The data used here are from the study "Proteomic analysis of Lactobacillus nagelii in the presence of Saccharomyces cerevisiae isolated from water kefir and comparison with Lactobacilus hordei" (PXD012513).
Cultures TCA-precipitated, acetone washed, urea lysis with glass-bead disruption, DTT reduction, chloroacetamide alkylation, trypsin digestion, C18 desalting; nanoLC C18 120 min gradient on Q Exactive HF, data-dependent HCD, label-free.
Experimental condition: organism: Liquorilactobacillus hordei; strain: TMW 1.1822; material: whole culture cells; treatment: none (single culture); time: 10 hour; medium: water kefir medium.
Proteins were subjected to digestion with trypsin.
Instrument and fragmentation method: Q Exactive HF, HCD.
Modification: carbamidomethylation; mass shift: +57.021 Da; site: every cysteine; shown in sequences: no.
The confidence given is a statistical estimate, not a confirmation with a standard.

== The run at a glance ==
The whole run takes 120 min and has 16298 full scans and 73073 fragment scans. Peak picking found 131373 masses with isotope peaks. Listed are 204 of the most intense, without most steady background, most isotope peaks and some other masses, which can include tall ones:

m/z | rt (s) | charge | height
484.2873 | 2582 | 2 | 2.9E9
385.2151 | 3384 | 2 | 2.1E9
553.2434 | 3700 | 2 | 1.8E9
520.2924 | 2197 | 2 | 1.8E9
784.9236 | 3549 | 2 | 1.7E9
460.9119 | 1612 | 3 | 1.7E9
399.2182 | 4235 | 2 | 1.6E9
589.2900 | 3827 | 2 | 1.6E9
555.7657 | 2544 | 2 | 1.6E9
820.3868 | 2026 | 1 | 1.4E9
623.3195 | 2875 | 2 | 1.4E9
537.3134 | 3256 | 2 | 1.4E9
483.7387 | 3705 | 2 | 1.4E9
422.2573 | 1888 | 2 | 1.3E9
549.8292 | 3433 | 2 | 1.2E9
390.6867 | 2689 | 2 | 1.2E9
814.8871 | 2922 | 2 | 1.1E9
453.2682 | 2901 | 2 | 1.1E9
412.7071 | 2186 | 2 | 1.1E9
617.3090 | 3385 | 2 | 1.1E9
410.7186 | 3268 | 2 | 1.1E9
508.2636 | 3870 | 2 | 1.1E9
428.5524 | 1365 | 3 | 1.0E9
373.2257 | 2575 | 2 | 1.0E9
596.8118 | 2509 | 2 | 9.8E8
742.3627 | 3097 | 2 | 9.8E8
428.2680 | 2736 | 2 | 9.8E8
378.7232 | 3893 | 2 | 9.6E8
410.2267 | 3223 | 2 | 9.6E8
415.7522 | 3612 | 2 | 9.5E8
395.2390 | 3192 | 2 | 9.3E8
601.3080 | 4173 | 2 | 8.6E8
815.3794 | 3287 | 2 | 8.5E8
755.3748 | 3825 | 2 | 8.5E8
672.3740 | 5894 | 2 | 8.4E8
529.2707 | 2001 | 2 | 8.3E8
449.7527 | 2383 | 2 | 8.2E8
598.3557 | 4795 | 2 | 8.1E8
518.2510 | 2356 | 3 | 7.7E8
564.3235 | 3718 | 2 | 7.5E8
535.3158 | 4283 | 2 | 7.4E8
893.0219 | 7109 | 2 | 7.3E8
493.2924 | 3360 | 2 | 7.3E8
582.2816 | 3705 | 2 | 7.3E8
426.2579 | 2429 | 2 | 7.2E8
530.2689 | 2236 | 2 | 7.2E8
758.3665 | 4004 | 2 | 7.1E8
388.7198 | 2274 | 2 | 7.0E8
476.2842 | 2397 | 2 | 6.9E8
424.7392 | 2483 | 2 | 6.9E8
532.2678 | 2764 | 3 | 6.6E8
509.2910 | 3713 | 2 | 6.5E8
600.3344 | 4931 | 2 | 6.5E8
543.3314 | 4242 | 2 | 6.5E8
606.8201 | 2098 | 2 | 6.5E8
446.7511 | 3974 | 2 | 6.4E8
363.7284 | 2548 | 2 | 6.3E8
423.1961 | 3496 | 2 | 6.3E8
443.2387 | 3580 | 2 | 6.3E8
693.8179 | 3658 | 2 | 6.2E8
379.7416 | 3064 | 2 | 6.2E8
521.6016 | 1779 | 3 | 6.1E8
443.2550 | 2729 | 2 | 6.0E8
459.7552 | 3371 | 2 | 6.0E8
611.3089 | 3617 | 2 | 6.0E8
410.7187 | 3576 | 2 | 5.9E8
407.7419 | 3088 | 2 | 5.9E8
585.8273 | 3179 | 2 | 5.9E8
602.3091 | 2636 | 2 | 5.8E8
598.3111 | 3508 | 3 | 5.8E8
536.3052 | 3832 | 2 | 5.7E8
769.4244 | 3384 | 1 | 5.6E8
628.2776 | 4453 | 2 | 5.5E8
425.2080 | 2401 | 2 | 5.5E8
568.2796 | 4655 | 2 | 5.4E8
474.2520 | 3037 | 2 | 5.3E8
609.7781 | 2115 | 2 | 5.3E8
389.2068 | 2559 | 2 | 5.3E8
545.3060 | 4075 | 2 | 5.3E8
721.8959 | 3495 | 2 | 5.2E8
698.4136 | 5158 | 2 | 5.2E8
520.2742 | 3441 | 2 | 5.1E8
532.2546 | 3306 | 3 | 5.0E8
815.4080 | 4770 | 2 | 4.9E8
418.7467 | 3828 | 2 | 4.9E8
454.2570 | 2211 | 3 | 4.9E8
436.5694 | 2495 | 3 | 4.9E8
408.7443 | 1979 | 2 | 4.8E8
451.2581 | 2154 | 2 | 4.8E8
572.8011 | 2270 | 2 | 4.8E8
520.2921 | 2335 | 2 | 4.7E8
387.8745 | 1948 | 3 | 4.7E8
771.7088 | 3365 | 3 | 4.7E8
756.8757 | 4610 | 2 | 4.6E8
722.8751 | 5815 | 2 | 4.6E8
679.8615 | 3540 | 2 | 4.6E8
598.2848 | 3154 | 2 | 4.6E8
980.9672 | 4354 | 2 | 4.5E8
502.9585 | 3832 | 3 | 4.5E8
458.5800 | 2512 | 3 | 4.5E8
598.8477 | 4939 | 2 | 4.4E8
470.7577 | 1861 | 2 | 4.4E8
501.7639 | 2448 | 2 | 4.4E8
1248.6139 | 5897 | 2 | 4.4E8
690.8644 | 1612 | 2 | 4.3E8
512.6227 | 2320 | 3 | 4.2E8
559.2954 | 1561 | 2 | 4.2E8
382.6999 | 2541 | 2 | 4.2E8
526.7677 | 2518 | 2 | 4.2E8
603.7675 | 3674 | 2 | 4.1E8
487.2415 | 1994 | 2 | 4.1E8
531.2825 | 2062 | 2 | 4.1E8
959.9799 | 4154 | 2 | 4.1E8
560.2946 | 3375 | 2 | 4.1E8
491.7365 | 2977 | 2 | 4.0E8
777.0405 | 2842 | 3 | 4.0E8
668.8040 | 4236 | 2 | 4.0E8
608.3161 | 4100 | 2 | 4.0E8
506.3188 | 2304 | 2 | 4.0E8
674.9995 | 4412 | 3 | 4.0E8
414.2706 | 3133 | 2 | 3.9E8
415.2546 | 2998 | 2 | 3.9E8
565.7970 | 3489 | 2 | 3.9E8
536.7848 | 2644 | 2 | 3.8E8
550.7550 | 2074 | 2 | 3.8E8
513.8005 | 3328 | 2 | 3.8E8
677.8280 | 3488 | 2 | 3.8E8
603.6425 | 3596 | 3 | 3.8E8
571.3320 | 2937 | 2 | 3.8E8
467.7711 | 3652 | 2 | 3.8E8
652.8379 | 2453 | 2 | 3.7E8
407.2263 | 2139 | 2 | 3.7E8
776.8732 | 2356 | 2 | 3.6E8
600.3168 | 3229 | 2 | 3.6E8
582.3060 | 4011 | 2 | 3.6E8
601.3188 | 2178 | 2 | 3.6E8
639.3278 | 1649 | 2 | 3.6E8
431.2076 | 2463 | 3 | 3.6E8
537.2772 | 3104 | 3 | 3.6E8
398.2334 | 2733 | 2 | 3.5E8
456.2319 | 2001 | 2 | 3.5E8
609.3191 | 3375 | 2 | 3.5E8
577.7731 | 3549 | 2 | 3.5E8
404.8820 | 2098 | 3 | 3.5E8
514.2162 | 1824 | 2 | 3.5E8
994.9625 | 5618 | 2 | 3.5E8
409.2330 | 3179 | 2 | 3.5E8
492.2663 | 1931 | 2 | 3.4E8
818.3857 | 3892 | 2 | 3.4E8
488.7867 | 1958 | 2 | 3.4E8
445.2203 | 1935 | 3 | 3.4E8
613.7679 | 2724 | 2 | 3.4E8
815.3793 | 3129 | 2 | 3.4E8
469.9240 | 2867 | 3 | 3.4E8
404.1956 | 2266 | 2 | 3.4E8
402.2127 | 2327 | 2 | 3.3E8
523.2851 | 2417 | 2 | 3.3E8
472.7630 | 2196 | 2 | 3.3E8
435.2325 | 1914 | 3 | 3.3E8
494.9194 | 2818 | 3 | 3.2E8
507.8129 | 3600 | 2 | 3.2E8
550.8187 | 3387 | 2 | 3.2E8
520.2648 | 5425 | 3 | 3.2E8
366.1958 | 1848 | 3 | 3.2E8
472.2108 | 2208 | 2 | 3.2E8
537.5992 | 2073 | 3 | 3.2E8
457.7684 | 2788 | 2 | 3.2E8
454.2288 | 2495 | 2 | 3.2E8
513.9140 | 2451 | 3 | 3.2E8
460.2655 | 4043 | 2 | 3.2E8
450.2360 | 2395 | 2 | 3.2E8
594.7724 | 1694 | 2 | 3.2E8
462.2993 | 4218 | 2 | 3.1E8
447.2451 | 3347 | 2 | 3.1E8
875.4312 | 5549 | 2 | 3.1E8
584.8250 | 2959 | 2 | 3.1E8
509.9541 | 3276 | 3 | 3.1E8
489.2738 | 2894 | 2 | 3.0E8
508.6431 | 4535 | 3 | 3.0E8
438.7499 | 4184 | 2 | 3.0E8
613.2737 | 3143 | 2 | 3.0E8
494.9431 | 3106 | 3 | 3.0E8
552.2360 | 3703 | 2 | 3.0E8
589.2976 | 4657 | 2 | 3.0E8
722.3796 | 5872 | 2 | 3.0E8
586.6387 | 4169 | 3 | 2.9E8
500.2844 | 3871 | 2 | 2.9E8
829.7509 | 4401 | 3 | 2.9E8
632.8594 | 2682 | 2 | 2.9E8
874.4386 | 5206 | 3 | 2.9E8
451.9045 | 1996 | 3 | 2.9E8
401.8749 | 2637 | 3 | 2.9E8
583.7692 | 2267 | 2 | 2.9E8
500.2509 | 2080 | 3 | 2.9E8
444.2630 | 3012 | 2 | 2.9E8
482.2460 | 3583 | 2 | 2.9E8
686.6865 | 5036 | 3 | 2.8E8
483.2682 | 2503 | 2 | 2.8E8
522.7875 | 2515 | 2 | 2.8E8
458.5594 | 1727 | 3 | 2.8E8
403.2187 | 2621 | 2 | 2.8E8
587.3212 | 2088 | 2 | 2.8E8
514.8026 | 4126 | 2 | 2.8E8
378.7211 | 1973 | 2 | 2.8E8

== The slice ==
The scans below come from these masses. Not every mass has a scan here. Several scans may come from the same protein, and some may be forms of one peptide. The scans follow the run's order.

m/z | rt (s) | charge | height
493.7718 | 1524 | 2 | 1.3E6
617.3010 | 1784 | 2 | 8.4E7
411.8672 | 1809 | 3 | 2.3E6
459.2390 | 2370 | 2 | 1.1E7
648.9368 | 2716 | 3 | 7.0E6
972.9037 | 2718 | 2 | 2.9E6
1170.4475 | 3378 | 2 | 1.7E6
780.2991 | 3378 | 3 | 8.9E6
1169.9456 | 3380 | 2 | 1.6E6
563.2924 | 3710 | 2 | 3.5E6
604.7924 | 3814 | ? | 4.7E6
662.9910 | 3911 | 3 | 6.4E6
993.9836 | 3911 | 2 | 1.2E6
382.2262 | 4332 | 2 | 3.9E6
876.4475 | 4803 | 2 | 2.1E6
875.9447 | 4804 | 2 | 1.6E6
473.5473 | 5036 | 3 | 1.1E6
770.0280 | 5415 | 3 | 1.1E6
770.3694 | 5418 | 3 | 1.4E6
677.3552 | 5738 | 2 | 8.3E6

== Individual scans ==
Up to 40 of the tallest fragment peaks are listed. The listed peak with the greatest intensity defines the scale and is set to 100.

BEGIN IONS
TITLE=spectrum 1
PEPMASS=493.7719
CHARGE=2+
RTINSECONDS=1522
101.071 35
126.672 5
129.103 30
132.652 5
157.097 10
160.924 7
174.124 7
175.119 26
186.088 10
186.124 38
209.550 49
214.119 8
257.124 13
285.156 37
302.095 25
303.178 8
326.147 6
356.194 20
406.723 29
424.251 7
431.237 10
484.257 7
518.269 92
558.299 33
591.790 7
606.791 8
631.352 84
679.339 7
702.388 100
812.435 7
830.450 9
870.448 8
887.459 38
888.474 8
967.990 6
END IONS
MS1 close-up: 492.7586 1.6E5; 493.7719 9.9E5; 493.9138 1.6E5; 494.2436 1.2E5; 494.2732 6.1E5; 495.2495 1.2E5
Interpreted peaks: 175.119 = y1 +R, 303.178 = y2 +Q, 431.237 = y3 +Q, 518.269 = y4 +S, 631.352 = y5 +L, 702.388 = y6 +A, 830.450 = y7 +Q, 157.097 = b2 +VG, 285.156 = b3 +Q, 356.194 = b4 +A, 406.723 = y7-H2O²⁺, 870.448 = y8-NH3, 129.103 = a2, 186.088 = internal GQ, 257.124 = internal QQ, 101.071 = imm. Q
Best candidate: VGQALSQQR
Match confidence: 99%
Lower-ranked matches: none found
Source protein: LacI family transcriptional regulator (BSQ49_09920, A0A3Q8CTD6, Liquorilactobacillus hordei)

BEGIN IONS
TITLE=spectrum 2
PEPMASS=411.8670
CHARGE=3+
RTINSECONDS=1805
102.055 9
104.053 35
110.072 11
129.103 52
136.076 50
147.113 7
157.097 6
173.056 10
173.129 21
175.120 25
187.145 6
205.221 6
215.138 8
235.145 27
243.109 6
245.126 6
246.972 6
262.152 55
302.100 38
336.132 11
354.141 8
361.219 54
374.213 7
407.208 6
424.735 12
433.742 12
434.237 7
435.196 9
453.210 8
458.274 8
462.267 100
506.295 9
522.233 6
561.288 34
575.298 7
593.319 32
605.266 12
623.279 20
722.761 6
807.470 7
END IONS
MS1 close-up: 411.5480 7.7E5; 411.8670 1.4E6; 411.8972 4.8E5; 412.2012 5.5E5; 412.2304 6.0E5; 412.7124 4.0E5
Interpreted peaks: 175.120 = y1 +R, 262.152 = y2 +S, 361.219 = y3 +V, 462.267 = y4 +T, 354.141 = b3 +ESH, 453.210 = b4 +V, 245.126 = y2-NH3, 575.298 = y5-H2O, 336.132 = b3-H2O, 435.196 = b4-H2O, 522.233 = b5-H2O, 623.279 = b6-H2O, 102.055 = a1, 104.053 = imm. M, 110.072 = imm. H
Best candidate: ESHVSTMTVSR
Match confidence: 99%
Lower-ranked matches: none found
Source protein: LacI family transcriptional regulator (BSQ49_09920, A0A3Q8CTD6, Liquorilactobacillus hordei)

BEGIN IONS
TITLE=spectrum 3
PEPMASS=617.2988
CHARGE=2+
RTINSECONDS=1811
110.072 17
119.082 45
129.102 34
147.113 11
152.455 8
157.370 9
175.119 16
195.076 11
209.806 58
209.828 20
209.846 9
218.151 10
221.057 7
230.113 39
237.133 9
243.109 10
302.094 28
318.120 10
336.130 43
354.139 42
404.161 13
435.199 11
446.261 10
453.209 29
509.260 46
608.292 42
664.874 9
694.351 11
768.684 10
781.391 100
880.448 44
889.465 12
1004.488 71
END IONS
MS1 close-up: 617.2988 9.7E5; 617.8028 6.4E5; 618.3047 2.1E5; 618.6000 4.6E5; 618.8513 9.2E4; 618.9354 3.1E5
The same neutral mass as scan 2, in a different charge state and at about the same time. The peaks in common include scan 2's b3, b4 and y1.
Interpreted peaks: 175.119 = y1 +R, 694.351 = y6, 781.391 = y7 +S, 880.448 = y8 +V, 509.260 = y9²⁺ +H, 354.139 = b3 +ESH, 453.209 = b4 +V, 336.130 = b3-H2O, 435.199 = b4-H2O, 608.292 = parent-H2O²⁺, 237.133 = internal HV, 110.072 = imm. H
Best candidate: ESHVSTMTVSR
Match confidence: 99%
Lower-ranked matches: none found
Source protein: LacI family transcriptional regulator (BSQ49_09920, A0A3Q8CTD6, Liquorilactobacillus hordei)

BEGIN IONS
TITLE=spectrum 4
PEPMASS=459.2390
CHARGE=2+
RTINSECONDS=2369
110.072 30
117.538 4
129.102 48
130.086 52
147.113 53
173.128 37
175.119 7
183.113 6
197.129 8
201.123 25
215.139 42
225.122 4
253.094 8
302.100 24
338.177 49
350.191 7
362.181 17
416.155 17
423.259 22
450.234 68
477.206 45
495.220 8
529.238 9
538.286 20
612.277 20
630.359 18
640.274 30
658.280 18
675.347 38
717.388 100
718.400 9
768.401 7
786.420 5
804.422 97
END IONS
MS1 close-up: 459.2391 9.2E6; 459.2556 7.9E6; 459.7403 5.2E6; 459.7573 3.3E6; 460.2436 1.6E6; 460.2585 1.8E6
Interpreted peaks: 147.113 = y1 +K, 423.259 = y3 +YI, 538.286 = y4 +D, 675.347 = y5 +H, 338.177 = y5²⁺, 495.220 = b4, 658.280 = b5 +Y, 129.102 = y1-H2O, 130.086 = y1-NH3, 225.122 = b2-H2O, 362.181 = b3-H2O, 477.206 = b4-H2O, 640.274 = b5-H2O, 215.139 = a2, 450.234 = parent-H2O²⁺, 253.094 = internal HD, 416.155 = internal HDY, 529.238 = internal LHDY, 110.072 = imm. H
Best candidate: ELHDYIK
Match confidence: 99%
Lower-ranked matches: none found
Source protein: Uncharacterized protein (BSQ49_11520, A0A3Q8CDF8, Liquorilactobacillus hordei)

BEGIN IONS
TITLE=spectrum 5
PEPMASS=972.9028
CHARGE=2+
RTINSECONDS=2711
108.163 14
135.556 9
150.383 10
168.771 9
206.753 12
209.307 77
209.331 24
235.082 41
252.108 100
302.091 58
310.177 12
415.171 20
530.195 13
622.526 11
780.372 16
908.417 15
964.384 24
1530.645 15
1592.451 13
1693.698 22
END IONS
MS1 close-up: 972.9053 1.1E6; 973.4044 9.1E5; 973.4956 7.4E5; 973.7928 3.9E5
Interpreted peaks: 310.177 = y2 +YK, 1530.645 = y13, 1693.698 = y14 +Y, 252.108 = b2 +NH, 415.171 = b3 +Y, 530.195 = b4 +D, 235.082 = b2-NH3, 964.384 = parent-NH3²⁺
Best candidate: NHYDNGDYQEAEQAYK
Match confidence: 90%
Lower-ranked matches: none found
Source protein: Uncharacterized protein (BSQ49_11520, A0A3Q8CDF8, Liquorilactobacillus hordei)

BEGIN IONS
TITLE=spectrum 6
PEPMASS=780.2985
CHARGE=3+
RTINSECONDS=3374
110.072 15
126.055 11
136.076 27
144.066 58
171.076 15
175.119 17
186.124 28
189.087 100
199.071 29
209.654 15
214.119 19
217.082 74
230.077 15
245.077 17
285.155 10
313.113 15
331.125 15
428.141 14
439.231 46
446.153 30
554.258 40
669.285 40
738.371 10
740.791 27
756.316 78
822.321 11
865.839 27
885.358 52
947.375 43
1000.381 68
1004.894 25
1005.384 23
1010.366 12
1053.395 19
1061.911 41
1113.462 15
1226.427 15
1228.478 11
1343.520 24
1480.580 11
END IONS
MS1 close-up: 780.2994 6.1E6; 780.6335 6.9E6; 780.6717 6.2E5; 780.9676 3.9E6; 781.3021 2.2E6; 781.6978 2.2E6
Interpreted peaks: 175.119 = y1 +R, 439.231 = y3 +YT, 554.258 = y4 +D, 669.285 = y5 +D, 756.316 = y6 +S, 885.358 = y7 +E, 1000.381 = y8 +D, 1113.462 = y9 +I, 1343.520 = y11 +DD, 1480.580 = y12 +H, 740.791 = y12²⁺, 822.321 = y13²⁺ +Y, 865.839 = y14²⁺ +S, 947.375 = y15²⁺ +Y, 1004.894 = y16²⁺ +D, 1061.911 = y17²⁺ +N, 217.082 = b2 +DT, 331.125 = b3 +N, 446.153 = b4 +D, 1226.427 = b10, 1053.395 = y17-NH3²⁺, 199.071 = b2-H2O, 313.113 = b3-H2O, 428.141 = b4-H2O, 189.087 = a2, 230.077 = internal ND, 245.077 = internal DE, 110.072 = imm. H, 136.076 = imm. Y
Best candidate: DTNDYSYHDDIDESDDYTR
Match confidence: 99%
Lower-ranked matches: none found
Source protein: Uncharacterized protein (BSQ49_11520, A0A3Q8CDF8, Liquorilactobacillus hordei)

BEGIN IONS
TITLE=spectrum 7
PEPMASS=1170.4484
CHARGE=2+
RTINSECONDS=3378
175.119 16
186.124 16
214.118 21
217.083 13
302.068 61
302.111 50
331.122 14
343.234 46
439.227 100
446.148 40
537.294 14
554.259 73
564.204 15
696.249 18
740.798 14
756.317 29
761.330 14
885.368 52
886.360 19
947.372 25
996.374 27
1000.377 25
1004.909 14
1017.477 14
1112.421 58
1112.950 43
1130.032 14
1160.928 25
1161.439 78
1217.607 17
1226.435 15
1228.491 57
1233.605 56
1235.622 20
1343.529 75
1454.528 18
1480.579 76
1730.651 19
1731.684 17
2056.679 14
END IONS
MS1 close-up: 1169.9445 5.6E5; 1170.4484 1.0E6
Interpreted peaks: 175.119 = y1 +R, 439.227 = y3 +YT, 554.259 = y4 +D, 756.317 = y6 +SD, 885.368 = y7 +E, 1000.377 = y8 +D, 1228.491 = y10 +DI, 1343.529 = y11 +D, 1480.579 = y12 +H, 740.798 = y12²⁺, 1730.651 = y14 +SY, 947.372 = y15²⁺ +Y, 1112.421 = y18²⁺ +TND, 217.083 = b2 +DT, 331.122 = b3 +N, 446.148 = b4 +D, 696.249 = b6 +YS, 996.374 = b8 +YH, 1226.435 = b10 +DD, 1454.528 = b12 +ID, 1160.928 = parent-H2O²⁺, 1161.439 = parent-NH3²⁺
Best candidate: DTNDYSYHDDIDESDDYTR picked at isotope +1
Match confidence: 99%
Lower-ranked matches: none found
Source protein: Uncharacterized protein (BSQ49_11520, A0A3Q8CDF8, Liquorilactobacillus hordei)

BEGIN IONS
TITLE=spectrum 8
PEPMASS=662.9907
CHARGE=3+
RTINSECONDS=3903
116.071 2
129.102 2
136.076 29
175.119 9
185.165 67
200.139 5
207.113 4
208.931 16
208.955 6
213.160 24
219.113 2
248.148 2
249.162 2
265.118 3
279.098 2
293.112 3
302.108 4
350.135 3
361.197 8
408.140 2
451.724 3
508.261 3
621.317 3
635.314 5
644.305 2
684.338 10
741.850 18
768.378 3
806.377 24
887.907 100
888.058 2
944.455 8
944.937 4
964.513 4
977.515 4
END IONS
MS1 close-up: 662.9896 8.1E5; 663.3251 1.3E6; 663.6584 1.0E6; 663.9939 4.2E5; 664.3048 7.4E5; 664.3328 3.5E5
Interpreted peaks: 175.119 = y1 +R, 964.513 = y8, 684.338 = y11²⁺ +SCR, 741.850 = y12²⁺ +D, 806.377 = y13²⁺ +E, 887.907 = y14²⁺ +Y, 944.455 = y15²⁺ +I, 213.160 = b2 +VI, 185.165 = a2, 265.118 = internal YE-CO, 293.112 = internal YE, 408.140 = internal YED, 136.076 = imm. Y
Best candidate: VIYEDSCRPVYSLTER
Match confidence: 99%
Lower-ranked matches: none found
Source protein: Transcriptional regulator (BSQ49_04855, A0A3S6QNT8, Liquorilactobacillus hordei)

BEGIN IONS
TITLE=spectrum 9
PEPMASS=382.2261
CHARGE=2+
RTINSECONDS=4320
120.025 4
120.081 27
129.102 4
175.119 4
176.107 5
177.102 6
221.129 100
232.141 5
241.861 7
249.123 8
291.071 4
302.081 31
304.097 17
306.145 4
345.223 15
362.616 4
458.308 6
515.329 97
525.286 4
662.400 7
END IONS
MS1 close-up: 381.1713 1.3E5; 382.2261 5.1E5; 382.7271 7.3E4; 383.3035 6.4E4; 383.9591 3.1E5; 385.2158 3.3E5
Interpreted peaks: 175.119 = y1 +R, 232.141 = y2 +G, 345.223 = y3 +L, 458.308 = y4 +I, 515.329 = y5 +G, 662.400 = y6 +F, 249.123 = b2 +TF, 306.145 = b3 +G, 221.129 = a2, 120.081 = imm. F
Best candidate: TFGILGR
Match confidence: 99%
Lower-ranked matches: none found
Source protein: Transcriptional regulator (BSQ49_04855, A0A3S6QNT8, Liquorilactobacillus hordei)

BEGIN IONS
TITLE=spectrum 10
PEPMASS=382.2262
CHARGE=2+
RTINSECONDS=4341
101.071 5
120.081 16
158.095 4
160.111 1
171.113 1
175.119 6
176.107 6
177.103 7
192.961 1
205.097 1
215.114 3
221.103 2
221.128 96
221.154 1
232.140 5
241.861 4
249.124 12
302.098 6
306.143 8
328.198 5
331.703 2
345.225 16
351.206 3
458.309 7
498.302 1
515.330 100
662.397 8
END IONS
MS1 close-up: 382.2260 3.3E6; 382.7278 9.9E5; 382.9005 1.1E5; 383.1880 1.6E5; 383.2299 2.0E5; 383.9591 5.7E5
The same precursor as scan 9 and at about the same time. The peaks in common include scan 9's b2, b3, y1, y2, y3, y4, y5 and y6.
Interpreted peaks: 175.119 = y1 +R, 232.140 = y2 +G, 345.225 = y3 +L, 458.309 = y4 +I, 515.330 = y5 +G, 662.397 = y6 +F, 331.703 = y6²⁺, 249.124 = b2 +TF, 306.143 = b3 +G, 158.095 = y1-NH3, 215.114 = y2-NH3, 328.198 = y3-NH3, 498.302 = y5-NH3, 221.128 = a2, 171.113 = internal GI, 177.103 = internal FG-CO, 205.097 = internal FG, 120.081 = imm. F
Best candidate: TFGILGR
Match confidence: 99%
Lower-ranked matches: none found
Source protein: Transcriptional regulator (BSQ49_04855, A0A3S6QNT8, Liquorilactobacillus hordei)

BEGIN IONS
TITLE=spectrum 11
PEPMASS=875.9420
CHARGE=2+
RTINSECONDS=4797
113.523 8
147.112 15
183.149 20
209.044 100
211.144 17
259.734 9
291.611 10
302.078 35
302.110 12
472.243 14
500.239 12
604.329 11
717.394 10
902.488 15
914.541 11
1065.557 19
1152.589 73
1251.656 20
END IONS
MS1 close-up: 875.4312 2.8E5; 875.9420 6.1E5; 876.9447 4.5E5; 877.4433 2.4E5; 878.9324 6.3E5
Interpreted peaks: 147.112 = y1 +K, 604.329 = y5, 902.488 = y8 +GQL, 1065.557 = y9 +Y, 1152.589 = y10 +S, 1251.656 = y11 +V, 500.239 = b5, 472.243 = a5, 183.149 = internal PI-CO, 211.144 = internal PI
Best candidate: SSDPIVSYGQLDQTIK
Match confidence: 90%
Lower-ranked matches: none found
Source protein: LacI family transcriptional regulator (BSQ49_09920, A0A3Q8CTD6, Liquorilactobacillus hordei)

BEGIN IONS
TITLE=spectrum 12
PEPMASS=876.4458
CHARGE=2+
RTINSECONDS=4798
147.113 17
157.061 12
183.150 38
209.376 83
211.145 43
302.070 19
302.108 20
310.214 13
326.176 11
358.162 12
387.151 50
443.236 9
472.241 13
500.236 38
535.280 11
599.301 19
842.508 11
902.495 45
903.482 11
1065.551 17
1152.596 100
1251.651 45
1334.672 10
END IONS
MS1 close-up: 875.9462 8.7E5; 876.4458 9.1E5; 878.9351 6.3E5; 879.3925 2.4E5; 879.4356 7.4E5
Interpreted peaks: 147.113 = y1 +K, 902.495 = y8, 1065.551 = y9 +Y, 1152.596 = y10 +S, 1251.651 = y11 +V, 387.151 = b4, 500.236 = b5 +I, 599.301 = b6 +V, 443.236 = y8-NH3²⁺, 157.061 = b2-H2O, 472.241 = a5, 183.150 = internal PI-CO, 211.145 = internal PI, 310.214 = internal PIV
Best candidate: SSDPIVSYGQLDQTIK picked at isotope +1
Match confidence: 90%
Lower-ranked matches: none found
Source protein: LacI family transcriptional regulator (BSQ49_09920, A0A3Q8CTD6, Liquorilactobacillus hordei)

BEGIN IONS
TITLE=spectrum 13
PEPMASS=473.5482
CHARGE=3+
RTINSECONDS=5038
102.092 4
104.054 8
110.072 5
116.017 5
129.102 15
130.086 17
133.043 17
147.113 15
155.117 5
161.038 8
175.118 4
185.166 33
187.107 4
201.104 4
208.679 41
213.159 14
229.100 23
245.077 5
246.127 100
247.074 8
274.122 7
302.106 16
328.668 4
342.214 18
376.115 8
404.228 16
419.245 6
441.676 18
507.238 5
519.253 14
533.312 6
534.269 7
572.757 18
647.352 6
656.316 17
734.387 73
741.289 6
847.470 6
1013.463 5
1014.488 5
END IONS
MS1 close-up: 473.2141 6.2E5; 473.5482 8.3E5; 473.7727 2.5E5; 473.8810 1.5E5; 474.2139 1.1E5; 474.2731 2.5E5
Interpreted peaks: 147.113 = y1 +K, 404.228 = y3 +WA, 519.253 = y4 +D, 656.316 = y5 +H, 1013.463 = y8 +DEL, 507.238 = y8²⁺, 572.757 = y9²⁺ +M, 274.122 = b2 +CI, 129.102 = y1-H2O, 130.086 = y1-NH3, 133.043 = a1, 246.127 = a2, 245.077 = internal DE, 247.074 = internal MD, 376.115 = internal MDE, 104.054 = imm. M, 110.072 = imm. H
Best candidate: CIMDELHDWAK picked at isotope +1
Match confidence: 99%
Lower-ranked matches: none found
Source protein: Transcriptional regulator (BSQ49_04855, A0A3S6QNT8, Liquorilactobacillus hordei)

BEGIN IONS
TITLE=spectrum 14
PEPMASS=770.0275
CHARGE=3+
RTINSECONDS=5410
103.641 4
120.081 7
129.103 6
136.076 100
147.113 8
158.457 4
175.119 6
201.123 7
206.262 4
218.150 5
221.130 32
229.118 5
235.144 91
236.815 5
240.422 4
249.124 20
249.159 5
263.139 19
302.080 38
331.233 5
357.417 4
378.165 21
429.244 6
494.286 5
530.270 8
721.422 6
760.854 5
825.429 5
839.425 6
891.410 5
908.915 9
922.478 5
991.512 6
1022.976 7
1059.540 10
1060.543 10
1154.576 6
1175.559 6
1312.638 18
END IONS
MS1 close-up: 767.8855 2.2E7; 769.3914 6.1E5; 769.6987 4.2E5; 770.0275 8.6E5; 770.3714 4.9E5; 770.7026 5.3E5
Interpreted peaks: 147.113 = y1 +K, 218.150 = y2 +A, 331.233 = y3 +L, 991.512 = y8, 1154.576 = y9 +Y, 1312.638 = y11 +GT, 908.915 = y15²⁺, 1022.976 = y17²⁺ +DI, 263.139 = b2 +YV, 378.165 = b3 +D, 129.103 = y1-H2O, 201.123 = y2-NH3, 235.144 = a2, 229.118 = internal DI, 120.081 = imm. F, 136.076 = imm. Y
Best candidate: YVDIDNFQGTYQMTHYLAK picked at isotope +1
Match confidence: 98%
Lower-ranked matches: none found
Source protein: LacI family transcriptional regulator (BSQ49_09920, A0A3Q8CTD6, Liquorilactobacillus hordei)

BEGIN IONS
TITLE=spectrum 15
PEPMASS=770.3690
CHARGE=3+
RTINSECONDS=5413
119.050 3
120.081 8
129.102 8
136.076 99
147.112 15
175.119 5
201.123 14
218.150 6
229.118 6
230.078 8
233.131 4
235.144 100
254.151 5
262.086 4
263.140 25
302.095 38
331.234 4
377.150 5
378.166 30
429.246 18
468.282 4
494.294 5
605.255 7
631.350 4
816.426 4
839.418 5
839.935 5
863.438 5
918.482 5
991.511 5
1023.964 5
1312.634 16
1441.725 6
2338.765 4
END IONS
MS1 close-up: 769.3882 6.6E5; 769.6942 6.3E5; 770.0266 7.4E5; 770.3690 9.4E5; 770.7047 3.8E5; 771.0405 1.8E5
Interpreted peaks: 147.112 = y1 +K, 218.150 = y2 +A, 331.234 = y3 +L, 494.294 = y4 +Y, 631.350 = y5 +H, 863.438 = y7 +MT, 991.511 = y8 +Q, 1312.634 = y11 +GTY, 263.140 = b2 +YV, 378.166 = b3 +D, 129.102 = y1-H2O, 201.123 = y2-NH3, 235.144 = a2, 229.118 = internal DI, 230.078 = internal DN, 120.081 = imm. F, 136.076 = imm. Y
Best candidate: YVDIDNFQGTYQMTHYLAK picked at isotope +2
Match confidence: 95%
Lower-ranked matches: none found
Source protein: LacI family transcriptional regulator (BSQ49_09920, A0A3Q8CTD6, Liquorilactobacillus hordei)

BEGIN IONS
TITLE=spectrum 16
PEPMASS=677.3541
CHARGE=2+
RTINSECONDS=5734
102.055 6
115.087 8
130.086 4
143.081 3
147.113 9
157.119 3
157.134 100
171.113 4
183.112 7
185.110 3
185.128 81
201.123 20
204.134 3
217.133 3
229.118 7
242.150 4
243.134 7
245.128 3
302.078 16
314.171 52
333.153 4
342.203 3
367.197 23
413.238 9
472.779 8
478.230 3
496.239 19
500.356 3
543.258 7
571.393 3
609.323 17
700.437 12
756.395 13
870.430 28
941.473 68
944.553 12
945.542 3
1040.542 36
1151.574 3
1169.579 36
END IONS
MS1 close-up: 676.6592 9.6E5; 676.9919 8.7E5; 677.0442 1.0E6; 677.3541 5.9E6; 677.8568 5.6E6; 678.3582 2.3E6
Interpreted peaks: 147.113 = y1 +K, 367.197 = y3 +GY, 496.239 = y4 +E, 609.323 = y5 +I, 756.395 = y6 +F, 870.430 = y7 +N, 941.473 = y8 +A, 1040.542 = y9 +V, 1169.579 = y10 +E, 185.128 = b2 +AL, 314.171 = b3 +E, 413.238 = b4 +V, 130.086 = y1-NH3, 478.230 = y4-H2O, 1151.574 = y10-H2O, 157.134 = a2, 171.113 = internal VA, 201.123 = internal EV-CO, 229.118 = internal EV, 243.134 = internal LE, 333.153 = internal ANF, 342.203 = internal LEV, 102.055 = imm. E
Best candidate: ALEVANFIEGYK
Match confidence: 99%
Lower-ranked matches: none found
Source protein: Uncharacterized protein (BSQ49_11520, A0A3Q8CDF8, Liquorilactobacillus hordei)

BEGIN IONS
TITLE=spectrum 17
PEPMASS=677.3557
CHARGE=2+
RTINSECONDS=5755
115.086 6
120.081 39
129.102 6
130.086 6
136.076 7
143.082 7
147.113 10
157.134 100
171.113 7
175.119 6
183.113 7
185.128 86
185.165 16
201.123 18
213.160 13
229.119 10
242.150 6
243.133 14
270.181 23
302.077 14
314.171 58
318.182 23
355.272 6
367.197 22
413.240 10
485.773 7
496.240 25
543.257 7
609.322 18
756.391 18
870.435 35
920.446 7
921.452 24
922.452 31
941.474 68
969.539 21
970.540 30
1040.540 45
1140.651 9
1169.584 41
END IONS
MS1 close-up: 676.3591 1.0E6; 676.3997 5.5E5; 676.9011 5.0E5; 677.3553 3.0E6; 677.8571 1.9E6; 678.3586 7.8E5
The same precursor as scan 16 and at about the same time. Shared peaks include that scan's y3, y4, y5, y6, y7, y8, y9 and y10.
Interpreted peaks: 147.113 = y1 +K, 367.197 = y3 +GY, 496.240 = y4 +E, 609.322 = y5 +I, 756.391 = y6 +F, 870.435 = y7 +N, 941.474 = y8 +A, 1040.540 = y9 +V, 1169.584 = y10 +E, 185.128 = b2 +AL, 314.171 = b3 +E, 413.240 = b4 +V, 129.102 = y1-H2O, 130.086 = y1-NH3, 157.134 = a2, 171.113 = internal VA, 201.123 = internal EV-CO, 229.119 = internal EV, 243.133 = internal LE, 120.081 = imm. F, 136.076 = imm. Y
Best candidate: ALEVANFIEGYK
Match confidence: 99%
Lower-ranked matches: none found
Source protein: Uncharacterized protein (BSQ49_11520, A0A3Q8CDF8, Liquorilactobacillus hordei)

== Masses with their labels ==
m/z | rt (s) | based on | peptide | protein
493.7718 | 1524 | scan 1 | VGQALSQQR | LacI family transcriptional regulator (A0A3Q8CTD6)
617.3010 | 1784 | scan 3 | ESHVSTMTVSR | LacI family transcriptional regulator (A0A3Q8CTD6)
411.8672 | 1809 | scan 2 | ESHVSTMTVSR | LacI family transcriptional regulator (A0A3Q8CTD6)
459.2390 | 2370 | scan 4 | ELHDYIK | Uncharacterized protein (A0A3Q8CDF8)
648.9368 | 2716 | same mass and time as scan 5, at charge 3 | NHYDNGDYQEAEQAYK | Uncharacterized protein (A0A3Q8CDF8)
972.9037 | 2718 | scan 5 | NHYDNGDYQEAEQAYK | Uncharacterized protein (A0A3Q8CDF8)
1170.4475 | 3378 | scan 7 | DTNDYSYHDDIDESDDYTR picked at isotope +1 | Uncharacterized protein (A0A3Q8CDF8)
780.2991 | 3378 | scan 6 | DTNDYSYHDDIDESDDYTR | Uncharacterized protein (A0A3Q8CDF8)
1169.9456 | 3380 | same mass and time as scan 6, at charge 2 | DTNDYSYHDDIDESDDYTR | Uncharacterized protein (A0A3Q8CDF8)
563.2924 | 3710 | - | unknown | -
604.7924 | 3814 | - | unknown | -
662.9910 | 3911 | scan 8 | VIYEDSCRPVYSLTER | Transcriptional regulator (A0A3S6QNT8)
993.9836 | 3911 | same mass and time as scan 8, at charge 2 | VIYEDSCRPVYSLTER | Transcriptional regulator (A0A3S6QNT8)
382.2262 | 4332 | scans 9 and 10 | TFGILGR | Transcriptional regulator (A0A3S6QNT8)
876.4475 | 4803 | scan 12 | SSDPIVSYGQLDQTIK picked at isotope +1 | LacI family transcriptional regulator (A0A3Q8CTD6)
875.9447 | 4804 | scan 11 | SSDPIVSYGQLDQTIK | LacI family transcriptional regulator (A0A3Q8CTD6)
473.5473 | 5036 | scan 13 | CIMDELHDWAK picked at isotope +1 | Transcriptional regulator (A0A3S6QNT8)
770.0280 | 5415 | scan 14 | YVDIDNFQGTYQMTHYLAK picked at isotope +1 | LacI family transcriptional regulator (A0A3Q8CTD6)
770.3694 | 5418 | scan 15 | YVDIDNFQGTYQMTHYLAK picked at isotope +2 | LacI family transcriptional regulator (A0A3Q8CTD6)
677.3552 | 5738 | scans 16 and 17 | ALEVANFIEGYK | Uncharacterized protein (A0A3Q8CDF8)

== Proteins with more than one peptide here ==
- Scans 1, 2, 3, 11, 12, 14 and 15: 4 peptides of LacI family transcriptional regulator (BSQ49_09920, A0A3Q8CTD6, Liquorilactobacillus hordei). These scans cover residues 10-20, 50-58 and 127-161 of its 316 residues.
- Scans 4, 5, 6, 7, 16 and 17: 4 peptides of Uncharacterized protein (BSQ49_11520, A0A3Q8CDF8, Liquorilactobacillus hordei). These scans cover residues 6-28, 32-50 and 84-95 of its 103 residues.
- Scans 8, 9, 10 and 13: 3 peptides of Transcriptional regulator (BSQ49_04855, A0A3S6QNT8, Liquorilactobacillus hordei). These scans cover residues 17-23, 72-87 and 93-103 of its 112 residues.